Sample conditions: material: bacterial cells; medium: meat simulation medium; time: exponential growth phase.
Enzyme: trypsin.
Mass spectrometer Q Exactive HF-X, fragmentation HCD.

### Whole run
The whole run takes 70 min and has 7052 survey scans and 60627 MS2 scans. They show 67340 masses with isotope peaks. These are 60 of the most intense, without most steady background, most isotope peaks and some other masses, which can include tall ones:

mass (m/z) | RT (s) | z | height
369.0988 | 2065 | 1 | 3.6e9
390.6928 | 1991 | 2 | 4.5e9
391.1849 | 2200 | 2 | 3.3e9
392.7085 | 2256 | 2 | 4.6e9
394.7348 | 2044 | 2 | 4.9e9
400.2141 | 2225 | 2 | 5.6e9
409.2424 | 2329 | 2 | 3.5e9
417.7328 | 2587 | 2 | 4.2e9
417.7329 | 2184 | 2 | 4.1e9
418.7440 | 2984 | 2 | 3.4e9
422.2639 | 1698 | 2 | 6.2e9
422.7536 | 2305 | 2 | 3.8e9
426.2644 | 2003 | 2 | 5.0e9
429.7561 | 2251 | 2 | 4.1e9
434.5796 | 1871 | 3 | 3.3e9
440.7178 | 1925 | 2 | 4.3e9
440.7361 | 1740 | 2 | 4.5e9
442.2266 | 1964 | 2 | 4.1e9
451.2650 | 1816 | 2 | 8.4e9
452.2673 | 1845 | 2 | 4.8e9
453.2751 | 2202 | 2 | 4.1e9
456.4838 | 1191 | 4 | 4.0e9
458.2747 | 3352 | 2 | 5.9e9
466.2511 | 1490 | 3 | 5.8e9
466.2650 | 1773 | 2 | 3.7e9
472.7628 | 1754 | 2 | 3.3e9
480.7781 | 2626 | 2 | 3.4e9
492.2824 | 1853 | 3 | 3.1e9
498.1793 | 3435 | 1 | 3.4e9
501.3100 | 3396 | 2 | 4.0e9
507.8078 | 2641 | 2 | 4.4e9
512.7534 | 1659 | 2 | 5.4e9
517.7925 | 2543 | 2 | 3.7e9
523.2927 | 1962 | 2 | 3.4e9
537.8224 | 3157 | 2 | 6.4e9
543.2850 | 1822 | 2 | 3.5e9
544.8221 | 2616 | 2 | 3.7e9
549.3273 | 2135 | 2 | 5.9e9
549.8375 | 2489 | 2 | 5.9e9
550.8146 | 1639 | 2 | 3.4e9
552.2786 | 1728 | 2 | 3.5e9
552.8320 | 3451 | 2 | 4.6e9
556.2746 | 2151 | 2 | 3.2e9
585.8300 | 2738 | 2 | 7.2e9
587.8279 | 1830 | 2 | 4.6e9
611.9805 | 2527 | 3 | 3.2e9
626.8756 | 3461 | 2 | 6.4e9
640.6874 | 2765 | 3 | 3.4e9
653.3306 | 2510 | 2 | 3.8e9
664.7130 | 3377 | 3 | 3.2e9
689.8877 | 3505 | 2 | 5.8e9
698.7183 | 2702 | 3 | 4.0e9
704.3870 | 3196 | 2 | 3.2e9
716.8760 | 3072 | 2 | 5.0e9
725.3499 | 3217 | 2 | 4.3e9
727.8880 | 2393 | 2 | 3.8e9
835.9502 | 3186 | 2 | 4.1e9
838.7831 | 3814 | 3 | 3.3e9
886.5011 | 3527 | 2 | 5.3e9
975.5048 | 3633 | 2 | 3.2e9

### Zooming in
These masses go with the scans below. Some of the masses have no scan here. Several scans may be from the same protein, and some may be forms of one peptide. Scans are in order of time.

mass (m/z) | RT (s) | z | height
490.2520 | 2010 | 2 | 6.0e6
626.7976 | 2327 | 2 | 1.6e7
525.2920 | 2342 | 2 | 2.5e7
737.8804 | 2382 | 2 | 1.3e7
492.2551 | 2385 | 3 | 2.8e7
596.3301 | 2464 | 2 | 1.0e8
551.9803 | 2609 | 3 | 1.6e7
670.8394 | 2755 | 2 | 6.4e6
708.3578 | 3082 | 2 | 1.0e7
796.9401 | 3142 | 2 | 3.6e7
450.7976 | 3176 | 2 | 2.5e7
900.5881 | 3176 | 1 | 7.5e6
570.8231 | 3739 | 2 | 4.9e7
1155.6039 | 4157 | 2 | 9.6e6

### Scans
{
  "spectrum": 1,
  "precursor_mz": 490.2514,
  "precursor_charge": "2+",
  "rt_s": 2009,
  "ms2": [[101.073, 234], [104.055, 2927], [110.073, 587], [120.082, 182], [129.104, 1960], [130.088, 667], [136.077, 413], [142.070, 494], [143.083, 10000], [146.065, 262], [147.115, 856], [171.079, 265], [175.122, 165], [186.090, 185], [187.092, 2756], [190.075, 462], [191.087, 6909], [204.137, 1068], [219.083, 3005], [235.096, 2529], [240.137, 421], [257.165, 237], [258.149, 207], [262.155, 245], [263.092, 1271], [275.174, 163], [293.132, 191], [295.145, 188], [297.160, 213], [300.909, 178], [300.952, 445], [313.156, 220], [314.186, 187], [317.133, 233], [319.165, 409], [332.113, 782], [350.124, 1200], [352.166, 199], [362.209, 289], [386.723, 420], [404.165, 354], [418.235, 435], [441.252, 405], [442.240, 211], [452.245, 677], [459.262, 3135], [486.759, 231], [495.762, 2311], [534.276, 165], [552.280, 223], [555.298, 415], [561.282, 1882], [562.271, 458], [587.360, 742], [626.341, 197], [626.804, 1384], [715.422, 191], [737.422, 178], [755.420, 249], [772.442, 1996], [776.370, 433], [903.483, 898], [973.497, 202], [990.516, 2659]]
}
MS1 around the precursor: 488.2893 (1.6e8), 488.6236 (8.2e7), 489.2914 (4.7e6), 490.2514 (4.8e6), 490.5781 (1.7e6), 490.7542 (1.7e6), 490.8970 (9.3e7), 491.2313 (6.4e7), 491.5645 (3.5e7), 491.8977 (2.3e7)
Top candidate: [-17.0265]-QEALHVDGK (confidence 90%)
Identified fragments:
101.073	imm(Q)
110.073	imm(H)
129.104	y1-H2O+
130.088	y1-NH3+
147.115	y1+
204.137	y2+
319.165	y3+
418.235	y4+
534.276	a5+
555.298	y5+
562.271	b5+
776.370	b7+
Likely co-fragmented peptide: SMMMSMGQKPSQK/3 at m/z 490.90, with b2+ 219.083, y2+ 275.174, b3+ 350.124, y3+ 362.209, y4+ 459.262, y5+ 587.360, y6+ 715.422, y7+ 772.442, y8+ 903.483, y9+ 990.516

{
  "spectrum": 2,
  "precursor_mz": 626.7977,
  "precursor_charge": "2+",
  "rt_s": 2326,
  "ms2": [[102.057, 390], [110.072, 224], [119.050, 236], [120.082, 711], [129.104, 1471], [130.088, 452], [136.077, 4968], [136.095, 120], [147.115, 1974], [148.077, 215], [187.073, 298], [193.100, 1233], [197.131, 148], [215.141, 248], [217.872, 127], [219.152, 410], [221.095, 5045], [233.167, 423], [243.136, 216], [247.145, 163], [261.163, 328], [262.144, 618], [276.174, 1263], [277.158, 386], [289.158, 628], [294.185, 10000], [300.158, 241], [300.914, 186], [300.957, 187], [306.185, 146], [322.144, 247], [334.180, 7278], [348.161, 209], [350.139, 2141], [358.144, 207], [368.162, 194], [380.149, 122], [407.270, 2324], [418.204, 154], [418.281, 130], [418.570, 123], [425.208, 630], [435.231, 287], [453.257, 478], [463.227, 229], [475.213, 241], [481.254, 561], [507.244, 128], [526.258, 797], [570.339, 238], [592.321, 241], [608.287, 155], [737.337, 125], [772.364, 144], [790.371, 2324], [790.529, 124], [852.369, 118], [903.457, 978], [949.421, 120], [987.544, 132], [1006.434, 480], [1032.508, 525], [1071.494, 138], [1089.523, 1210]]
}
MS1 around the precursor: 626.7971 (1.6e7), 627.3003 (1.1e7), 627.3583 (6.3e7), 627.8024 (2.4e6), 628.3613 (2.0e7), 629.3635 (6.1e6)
Top candidate: YGEIYTTYDK (confidence 99%)
Identified fragments:
102.057	imm(E)
129.104	y1-H2O+
130.088	y1-NH3+
136.077	imm(Y)
147.115	y1+
187.073	internal GE
193.100	a2+
215.141	internal EI-CO
221.095	b2+
243.136	internal EI
262.144	y2+
277.158	internal IY
300.158	internal GEI
322.144	a3+
350.139	b3+
380.149	internal TYD
425.208	y3+
435.231	a4+
463.227	b4+
526.258	y4+
772.364	y6-H2O+
790.371	y6+
903.457	y7+
1032.508	y8+
1089.523	y9+

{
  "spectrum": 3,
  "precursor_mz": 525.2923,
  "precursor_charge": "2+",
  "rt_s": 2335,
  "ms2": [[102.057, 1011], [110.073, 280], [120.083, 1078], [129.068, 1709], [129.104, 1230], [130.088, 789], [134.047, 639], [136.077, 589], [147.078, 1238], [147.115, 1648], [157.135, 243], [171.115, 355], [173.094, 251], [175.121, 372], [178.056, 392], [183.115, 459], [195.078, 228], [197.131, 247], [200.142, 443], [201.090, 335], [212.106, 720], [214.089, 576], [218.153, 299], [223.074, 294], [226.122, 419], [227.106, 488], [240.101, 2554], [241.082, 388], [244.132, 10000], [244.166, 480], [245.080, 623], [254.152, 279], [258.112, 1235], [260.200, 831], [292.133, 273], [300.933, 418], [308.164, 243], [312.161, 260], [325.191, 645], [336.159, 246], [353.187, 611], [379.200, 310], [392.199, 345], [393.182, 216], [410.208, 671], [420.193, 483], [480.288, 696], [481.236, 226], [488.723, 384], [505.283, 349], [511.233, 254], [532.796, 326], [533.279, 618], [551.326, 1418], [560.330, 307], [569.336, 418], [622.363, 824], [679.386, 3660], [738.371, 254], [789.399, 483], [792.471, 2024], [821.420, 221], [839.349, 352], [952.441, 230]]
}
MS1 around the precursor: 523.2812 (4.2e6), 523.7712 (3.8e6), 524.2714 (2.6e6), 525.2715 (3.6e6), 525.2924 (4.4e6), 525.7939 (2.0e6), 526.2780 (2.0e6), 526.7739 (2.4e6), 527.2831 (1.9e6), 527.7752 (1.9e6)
Top candidate: EQLGAAGYIK (confidence 99%)
Identified fragments:
102.057	a1+
129.104	y1-H2O+
130.088	y1-NH3+
136.077	imm(Y)
147.115	y1+
240.101	b2-H2O+
241.082	b2-NH3+
258.112	b2+
260.200	y2+
292.133	internal AGY
353.187	b3-H2O+
410.208	b4-H2O+
480.288	y4+
551.326	y5+
622.363	y6+
679.386	y7+
792.471	y8+

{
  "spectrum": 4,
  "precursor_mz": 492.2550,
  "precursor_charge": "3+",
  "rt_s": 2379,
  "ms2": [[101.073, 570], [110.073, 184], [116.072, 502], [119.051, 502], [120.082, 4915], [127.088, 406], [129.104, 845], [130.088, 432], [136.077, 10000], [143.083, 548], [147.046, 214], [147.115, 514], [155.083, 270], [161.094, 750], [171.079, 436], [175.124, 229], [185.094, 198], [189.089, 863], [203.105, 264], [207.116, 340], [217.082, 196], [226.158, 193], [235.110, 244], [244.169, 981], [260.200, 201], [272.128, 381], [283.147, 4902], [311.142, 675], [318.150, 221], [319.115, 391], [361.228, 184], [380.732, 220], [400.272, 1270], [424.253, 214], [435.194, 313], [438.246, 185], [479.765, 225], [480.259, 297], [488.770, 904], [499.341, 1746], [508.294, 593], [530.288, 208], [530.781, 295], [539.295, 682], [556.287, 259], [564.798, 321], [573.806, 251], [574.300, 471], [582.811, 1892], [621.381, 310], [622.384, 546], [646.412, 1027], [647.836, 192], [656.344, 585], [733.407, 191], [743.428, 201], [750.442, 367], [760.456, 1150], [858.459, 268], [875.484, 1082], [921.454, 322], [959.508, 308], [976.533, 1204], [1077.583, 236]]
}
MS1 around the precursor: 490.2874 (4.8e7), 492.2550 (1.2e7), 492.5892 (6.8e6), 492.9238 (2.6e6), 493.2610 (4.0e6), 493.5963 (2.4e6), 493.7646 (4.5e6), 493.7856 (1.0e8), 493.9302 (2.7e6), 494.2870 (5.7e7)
Top candidate: YFSTTDNFVRPK (confidence 99%)
Identified fragments:
120.082	imm(F)
129.104	y1-H2O+
130.088	y1-NH3+
136.077	imm(Y)
147.115	y1+
161.094	internal ST-CO
171.079	internal ST-H2O
185.094	internal TT-H2O
189.089	internal ST
203.105	internal TT
207.116	internal FS-CO
226.158	y2-H2O+
235.110	internal FS
244.169	y2+
283.147	a2+
311.142	b2+
380.732	y6++
400.272	y3+
438.246	y7++
479.765	y8-H2O++
480.259	y8-NH3++
488.770	y8++
499.341	y4+
530.288	y9-H2O++
530.781	y9-NH3++
539.295	y9++
573.806	y10-H2O++
574.300	y10-NH3++
582.811	y10++
646.412	y5+
647.836	y11-NH3++
656.344	y11++
743.428	y6-NH3+
760.456	y6+
858.459	y7-NH3+
875.484	y7+
959.508	y8-NH3+
976.533	y8+
1077.583	y9+

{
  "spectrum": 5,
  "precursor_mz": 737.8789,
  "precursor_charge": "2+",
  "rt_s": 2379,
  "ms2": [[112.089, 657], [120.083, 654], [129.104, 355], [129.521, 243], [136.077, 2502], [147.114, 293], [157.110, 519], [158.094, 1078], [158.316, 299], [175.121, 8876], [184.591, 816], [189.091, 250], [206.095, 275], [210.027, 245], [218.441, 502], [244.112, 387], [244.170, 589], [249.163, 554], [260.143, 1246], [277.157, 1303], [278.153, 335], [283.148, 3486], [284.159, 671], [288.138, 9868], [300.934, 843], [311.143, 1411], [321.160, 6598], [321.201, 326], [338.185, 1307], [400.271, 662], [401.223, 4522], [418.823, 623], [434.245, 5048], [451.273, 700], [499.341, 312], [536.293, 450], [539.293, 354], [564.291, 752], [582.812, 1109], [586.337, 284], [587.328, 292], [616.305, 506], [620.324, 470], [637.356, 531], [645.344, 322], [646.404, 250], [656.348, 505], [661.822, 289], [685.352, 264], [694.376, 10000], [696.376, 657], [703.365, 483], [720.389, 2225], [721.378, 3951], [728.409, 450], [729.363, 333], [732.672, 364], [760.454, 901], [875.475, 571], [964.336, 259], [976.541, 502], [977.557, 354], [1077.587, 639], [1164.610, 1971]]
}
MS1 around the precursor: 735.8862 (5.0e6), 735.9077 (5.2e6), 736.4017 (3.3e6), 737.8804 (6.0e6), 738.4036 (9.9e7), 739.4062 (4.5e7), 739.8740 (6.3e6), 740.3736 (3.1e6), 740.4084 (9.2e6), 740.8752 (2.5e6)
Same neutral mass as scan 4, in a different charge state and at about the same time. Shared peaks include that scan's y5+, y6+, y7+, y8+, y9+, y9++, y10++ and y11++.
Top candidate: YFSTTDNFVRPK (confidence 99%)
Identified fragments:
112.089	imm(R-NH3)
120.083	imm(F)
129.104	y1-H2O+
136.077	imm(Y)
147.114	y1+
244.170	y2+
283.148	a2+
311.143	b2+
400.271	y3+
499.341	y4+
539.293	y9++
582.812	y10++
616.305	b10++
646.404	y5+
656.348	y11++
729.363	precursor-NH3++
760.454	y6+
875.475	y7+
976.541	y8+
1077.587	y9+
1164.610	y10+

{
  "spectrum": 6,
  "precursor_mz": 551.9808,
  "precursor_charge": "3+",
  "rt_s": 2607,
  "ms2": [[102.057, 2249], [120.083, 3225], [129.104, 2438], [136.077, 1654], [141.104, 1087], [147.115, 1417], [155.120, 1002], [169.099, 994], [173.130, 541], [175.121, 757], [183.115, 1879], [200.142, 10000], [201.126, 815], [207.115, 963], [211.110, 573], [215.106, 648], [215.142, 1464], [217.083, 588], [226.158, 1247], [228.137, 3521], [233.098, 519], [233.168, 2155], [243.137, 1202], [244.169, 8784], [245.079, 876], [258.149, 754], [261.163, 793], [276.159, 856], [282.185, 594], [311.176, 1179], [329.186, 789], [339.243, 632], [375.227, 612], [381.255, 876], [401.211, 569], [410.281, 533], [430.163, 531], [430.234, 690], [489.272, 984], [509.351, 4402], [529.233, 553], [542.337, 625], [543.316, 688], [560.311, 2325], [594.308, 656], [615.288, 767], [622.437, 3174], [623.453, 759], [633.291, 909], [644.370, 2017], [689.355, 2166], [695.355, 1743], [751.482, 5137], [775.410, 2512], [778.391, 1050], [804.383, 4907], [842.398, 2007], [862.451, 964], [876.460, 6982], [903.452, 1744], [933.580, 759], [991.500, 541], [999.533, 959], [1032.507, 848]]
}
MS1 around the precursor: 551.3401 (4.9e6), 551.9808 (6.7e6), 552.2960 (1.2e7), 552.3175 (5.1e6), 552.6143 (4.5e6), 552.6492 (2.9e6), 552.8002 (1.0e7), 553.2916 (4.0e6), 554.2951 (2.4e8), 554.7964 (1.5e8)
Top candidate: KPIAVLEVDEANVEK (confidence 99%)
Identified fragments:
102.057	imm(E)
129.104	y1-H2O+
147.115	y1+
226.158	b2+
258.149	y2-H2O+
276.159	y2+
282.185	internal PIA
339.243	b3+
375.227	y3+
381.255	internal PIAV
410.281	b4+
430.163	internal DEAN
489.272	y4+
509.351	b5+
560.311	y5+
622.437	b6+
689.355	y6+
751.482	b7+
804.383	y7+
903.452	y8+
Likely co-fragmented peptide: NLTMTIADPK/2 at m/z 552.30, with b2+ 228.137, y2+ 244.169, b3+ 329.186, y4+ 430.234, y5+ 543.316, y6+ 644.370, y7+ 775.410, y8+ 876.460

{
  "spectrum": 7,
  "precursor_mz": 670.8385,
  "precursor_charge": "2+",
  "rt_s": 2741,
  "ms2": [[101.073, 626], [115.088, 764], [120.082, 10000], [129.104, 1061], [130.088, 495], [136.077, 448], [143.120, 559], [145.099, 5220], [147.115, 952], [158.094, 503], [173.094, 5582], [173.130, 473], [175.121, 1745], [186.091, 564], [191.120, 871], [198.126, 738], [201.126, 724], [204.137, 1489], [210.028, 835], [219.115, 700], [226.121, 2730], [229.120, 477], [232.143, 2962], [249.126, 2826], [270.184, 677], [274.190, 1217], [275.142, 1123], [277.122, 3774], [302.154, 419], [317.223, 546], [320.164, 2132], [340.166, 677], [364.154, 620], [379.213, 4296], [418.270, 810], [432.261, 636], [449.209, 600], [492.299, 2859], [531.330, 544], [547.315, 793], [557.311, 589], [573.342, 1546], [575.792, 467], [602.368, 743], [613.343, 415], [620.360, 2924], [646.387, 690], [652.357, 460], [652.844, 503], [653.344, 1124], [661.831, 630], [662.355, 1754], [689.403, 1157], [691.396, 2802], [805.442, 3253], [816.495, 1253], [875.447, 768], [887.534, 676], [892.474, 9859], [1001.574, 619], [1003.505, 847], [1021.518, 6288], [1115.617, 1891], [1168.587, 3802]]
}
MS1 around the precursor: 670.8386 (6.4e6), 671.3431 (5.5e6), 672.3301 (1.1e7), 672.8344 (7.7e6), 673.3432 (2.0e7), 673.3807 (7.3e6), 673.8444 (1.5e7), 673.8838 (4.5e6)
Top candidate: TAFESNAQIFGR (confidence 90%)
Identified fragments:
101.073	imm(Q)
120.082	imm(F)
145.099	a2+
158.094	y1-NH3+
173.094	b2+
175.121	y1+
186.091	internal NA
191.120	internal AF-CO
219.115	internal AF
232.143	y2+
249.126	internal FE-CO
277.122	internal FE
302.154	b3-H2O+
320.164	b3+
364.154	internal FES
379.213	y3+
449.209	b4+
492.299	y4+
575.792	y10-H2O++
620.360	y5+
661.831	precursor-H2O++
691.396	y6+
805.442	y7+
875.447	y8-NH3+
892.474	y8+
1003.505	y9-H2O+
1021.518	y9+
1168.587	y10+

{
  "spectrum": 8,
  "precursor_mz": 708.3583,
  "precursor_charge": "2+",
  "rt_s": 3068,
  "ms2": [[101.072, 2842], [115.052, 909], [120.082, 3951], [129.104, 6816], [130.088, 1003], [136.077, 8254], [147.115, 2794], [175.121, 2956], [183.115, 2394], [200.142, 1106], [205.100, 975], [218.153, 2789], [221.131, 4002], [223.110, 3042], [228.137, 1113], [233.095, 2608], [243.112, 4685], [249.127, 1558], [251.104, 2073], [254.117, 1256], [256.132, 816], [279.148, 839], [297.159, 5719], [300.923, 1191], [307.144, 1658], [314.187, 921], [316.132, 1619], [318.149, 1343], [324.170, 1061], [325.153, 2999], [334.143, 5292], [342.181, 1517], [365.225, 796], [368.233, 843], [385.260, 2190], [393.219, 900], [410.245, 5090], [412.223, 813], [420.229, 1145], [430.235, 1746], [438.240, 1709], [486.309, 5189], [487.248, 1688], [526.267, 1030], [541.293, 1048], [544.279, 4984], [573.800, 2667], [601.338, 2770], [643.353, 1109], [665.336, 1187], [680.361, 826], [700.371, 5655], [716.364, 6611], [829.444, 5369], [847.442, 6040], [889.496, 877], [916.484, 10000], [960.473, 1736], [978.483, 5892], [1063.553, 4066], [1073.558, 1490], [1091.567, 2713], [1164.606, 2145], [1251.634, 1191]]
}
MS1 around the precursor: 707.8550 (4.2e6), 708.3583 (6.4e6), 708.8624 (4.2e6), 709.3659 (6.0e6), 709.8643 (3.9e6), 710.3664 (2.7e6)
Top candidate: YSTFSIDDTPLR at M+1 (confidence 99%)
Identified fragments:
120.082	imm(F)
136.077	imm(Y)
175.121	y1+
221.131	internal TF-CO
223.110	a2+
233.095	b2-H2O+
249.127	internal TF
251.104	b2+
334.143	b3-H2O+
368.233	y3-NH3+
385.260	y3+
486.309	y4+
573.800	y10-H2O++
601.338	y5+
716.364	y6+
829.444	y7+
916.484	y8+
1063.553	y9+
1164.606	y10+
1251.634	y11+

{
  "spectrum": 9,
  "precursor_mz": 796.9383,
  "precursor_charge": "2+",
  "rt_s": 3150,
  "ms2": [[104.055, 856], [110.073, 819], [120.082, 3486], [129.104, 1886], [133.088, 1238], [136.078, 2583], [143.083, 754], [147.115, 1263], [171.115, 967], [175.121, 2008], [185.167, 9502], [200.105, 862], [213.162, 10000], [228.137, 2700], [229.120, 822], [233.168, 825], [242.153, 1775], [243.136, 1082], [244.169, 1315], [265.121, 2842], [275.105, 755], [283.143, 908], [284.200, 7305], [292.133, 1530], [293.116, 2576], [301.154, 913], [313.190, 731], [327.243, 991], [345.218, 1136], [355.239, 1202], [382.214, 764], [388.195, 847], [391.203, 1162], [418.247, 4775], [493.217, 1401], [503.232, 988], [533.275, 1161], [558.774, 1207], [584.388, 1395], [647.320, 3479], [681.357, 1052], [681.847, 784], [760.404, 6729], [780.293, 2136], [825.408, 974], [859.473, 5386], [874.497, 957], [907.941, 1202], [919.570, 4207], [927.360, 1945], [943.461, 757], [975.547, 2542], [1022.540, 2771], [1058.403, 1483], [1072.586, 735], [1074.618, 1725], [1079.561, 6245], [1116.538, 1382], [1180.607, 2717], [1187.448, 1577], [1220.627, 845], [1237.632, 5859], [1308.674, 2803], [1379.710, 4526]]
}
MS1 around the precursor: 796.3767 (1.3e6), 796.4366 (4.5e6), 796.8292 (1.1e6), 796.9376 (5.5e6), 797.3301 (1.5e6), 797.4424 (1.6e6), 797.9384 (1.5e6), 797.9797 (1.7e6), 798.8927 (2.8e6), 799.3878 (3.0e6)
Top candidate: LNYQVTSITDLTPK (confidence 90%)
Identified fragments:
129.104	y1-H2O+
136.078	imm(Y)
147.115	y1+
228.137	b2+
244.169	y2+
345.218	y3+
391.203	b3+
874.497	y8+
975.547	y9+
1074.618	y10+
Likely co-fragmented peptide: IVAAGTGYVLNDGSVR/2 at m/z 796.43, with y1+ 175.121, b2+ 213.162, b3+ 284.200, b4+ 355.239, y4+ 418.247, y5+ 533.275, y6+ 647.320, y7+ 760.404, y8+ 859.473, y9+ 1022.540, y10+ 1079.561, y11+ 1180.607, y12+ 1237.632, y13+ 1308.674, y14+ 1379.710

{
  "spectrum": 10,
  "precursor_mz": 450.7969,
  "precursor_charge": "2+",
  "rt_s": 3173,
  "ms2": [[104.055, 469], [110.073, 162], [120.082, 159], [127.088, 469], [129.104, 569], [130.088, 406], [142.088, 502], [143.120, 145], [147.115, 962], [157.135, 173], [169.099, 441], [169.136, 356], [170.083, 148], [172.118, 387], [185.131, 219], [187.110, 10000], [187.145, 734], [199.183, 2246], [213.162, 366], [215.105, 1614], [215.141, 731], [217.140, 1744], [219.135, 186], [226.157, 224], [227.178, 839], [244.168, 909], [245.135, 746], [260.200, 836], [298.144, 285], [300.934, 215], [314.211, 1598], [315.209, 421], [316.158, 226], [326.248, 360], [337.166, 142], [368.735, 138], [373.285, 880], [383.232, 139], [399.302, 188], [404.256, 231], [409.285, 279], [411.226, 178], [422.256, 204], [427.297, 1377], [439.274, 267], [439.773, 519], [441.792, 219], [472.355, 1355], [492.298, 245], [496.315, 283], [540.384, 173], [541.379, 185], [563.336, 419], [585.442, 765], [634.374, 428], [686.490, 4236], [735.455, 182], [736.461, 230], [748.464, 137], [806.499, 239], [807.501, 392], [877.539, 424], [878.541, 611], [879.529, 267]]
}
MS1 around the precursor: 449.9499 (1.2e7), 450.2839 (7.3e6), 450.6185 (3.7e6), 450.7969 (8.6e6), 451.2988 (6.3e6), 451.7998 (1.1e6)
Top candidate: DVTIVLIK (confidence 99%)
Identified fragments:
129.104	y1-H2O+
130.088	y1-NH3+
147.115	y1+
187.110	a2+
187.145	internal TI-CO
199.183	internal LI-CO
213.162	internal IV
215.105	b2+
215.141	internal TI
227.178	internal LI
260.200	y2+
298.144	b3-H2O+
314.211	internal VTI
326.248	internal IVL
373.285	y3+
411.226	b4-H2O+
427.297	internal TIVL
441.792	precursor-H2O++
472.355	y4+
585.442	y5+
686.490	y6+

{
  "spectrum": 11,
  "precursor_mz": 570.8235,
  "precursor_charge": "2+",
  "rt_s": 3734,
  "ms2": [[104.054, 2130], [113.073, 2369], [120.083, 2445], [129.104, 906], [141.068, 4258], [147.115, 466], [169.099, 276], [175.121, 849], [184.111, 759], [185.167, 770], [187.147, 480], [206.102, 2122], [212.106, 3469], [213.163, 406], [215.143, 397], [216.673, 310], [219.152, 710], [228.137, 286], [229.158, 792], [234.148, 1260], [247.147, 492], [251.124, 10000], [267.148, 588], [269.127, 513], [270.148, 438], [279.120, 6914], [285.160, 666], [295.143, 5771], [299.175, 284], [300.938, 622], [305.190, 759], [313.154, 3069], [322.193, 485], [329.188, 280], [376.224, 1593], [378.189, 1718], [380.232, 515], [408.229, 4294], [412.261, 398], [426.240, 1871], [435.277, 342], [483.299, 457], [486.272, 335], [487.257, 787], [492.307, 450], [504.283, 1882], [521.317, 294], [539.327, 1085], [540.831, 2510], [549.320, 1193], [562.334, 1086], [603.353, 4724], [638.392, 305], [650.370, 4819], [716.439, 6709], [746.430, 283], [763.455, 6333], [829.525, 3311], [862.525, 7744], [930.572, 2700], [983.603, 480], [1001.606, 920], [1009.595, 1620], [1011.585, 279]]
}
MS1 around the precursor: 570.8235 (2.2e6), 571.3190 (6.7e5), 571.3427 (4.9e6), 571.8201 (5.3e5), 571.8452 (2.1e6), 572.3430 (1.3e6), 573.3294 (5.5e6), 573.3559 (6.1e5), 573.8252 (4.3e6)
Top candidate: MFVLTNIFR (confidence 99%)
Identified fragments:
104.054	imm(M)
120.083	imm(F)
175.121	y1+
251.124	a2+
279.120	b2+
322.193	y2+
329.188	internal LTN
378.189	b3+
435.277	y3+
549.320	y4+
650.370	y5+
746.430	y6-NH3+
763.455	y6+
862.525	y7+
1009.595	y8+

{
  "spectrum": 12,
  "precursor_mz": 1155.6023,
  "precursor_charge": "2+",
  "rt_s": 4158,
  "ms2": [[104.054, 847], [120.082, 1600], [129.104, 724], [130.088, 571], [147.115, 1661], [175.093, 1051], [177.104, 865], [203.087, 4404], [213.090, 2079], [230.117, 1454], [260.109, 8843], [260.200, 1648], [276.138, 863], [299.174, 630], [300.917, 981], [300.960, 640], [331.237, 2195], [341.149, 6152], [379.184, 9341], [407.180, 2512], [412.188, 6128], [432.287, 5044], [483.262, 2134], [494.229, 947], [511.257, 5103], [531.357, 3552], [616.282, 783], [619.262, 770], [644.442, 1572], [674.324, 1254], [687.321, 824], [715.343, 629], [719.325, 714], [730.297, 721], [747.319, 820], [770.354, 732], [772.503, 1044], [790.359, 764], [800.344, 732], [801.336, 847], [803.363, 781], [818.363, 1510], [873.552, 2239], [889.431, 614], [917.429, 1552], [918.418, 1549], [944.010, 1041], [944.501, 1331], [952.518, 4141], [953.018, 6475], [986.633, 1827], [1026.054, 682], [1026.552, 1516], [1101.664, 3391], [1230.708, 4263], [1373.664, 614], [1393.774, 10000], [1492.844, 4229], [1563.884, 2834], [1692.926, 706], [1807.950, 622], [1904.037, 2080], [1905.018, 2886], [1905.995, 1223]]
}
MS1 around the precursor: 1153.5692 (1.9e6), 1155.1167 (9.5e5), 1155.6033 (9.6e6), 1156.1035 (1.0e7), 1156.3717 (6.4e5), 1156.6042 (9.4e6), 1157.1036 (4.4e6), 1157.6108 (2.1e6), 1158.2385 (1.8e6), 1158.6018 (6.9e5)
Top candidate: MAGFPDQAVYEDLTQIVTAIK (confidence 99%)
Identified fragments:
104.054	imm(M)
120.082	imm(F)
129.104	y1-H2O+
130.088	y1-NH3+
147.115	y1+
175.093	a2+
203.087	b2+
213.090	internal PD
230.117	internal TQ
260.109	b3+
260.200	y2+
276.138	internal AGF
299.174	internal QAV
331.237	y3+
341.149	internal PDQ
379.184	a4+
407.180	b4+
412.188	internal PDQA
432.287	y4+
511.257	internal PDQAV
531.357	y5+
619.262	b6+
644.442	y6+
674.324	internal PDQAVY
719.325	a7+
730.297	b7-NH3+
747.319	b7+
772.503	y7+
800.344	b8-H2O+
801.336	b8-NH3+
818.363	b8+
873.552	y8+
889.431	a9+
917.429	b9+
944.010	y17-NH3++
952.518	y17++
953.018	y17++ isotope
986.633	y9+
1026.054	y18++
1026.552	y18++ isotope
1101.664	y10+
1230.708	y11+
1393.774	y12+
1492.844	y13+
1563.884	y14+
1904.037	y17+

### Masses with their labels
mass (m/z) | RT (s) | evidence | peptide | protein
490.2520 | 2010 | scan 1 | [-17.0265]-QEALHVDGK | murT
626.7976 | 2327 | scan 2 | YGEIYTTYDK | murT
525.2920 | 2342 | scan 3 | EQLGAAGYIK | murT
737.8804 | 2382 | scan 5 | YFSTTDNFVRPK | murT
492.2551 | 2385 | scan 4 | YFSTTDNFVRPK | murT
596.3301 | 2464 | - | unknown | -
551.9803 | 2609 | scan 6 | KPIAVLEVDEANVEK | murT
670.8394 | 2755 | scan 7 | TAFESNAQIFGR | murT
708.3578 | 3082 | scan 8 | YSTFSIDDTPLR at M+1 | murT
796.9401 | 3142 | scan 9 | LNYQVTSITDLTPK | murT
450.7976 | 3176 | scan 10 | DVTIVLIK | murT
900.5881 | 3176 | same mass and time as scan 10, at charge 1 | DVTIVLIK | murT
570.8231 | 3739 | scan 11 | MFVLTNIFR | murT
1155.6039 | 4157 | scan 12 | MAGFPDQAVYEDLTQIVTAIK | murT

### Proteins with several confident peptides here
- Scans 1, 2, 3, 4, 5, 6, 7, 8, 9, 10, 11 and 12: 11 peptides of Lipid II isoglutaminyl synthase (glutamine-hydrolyzing) subunit MurT (murT, A0AB35G1R1). These scans cover residues 109-123, 132-140, 146-155, 233-270, 301-329, 399-419 and 440-449 of its 452 residues.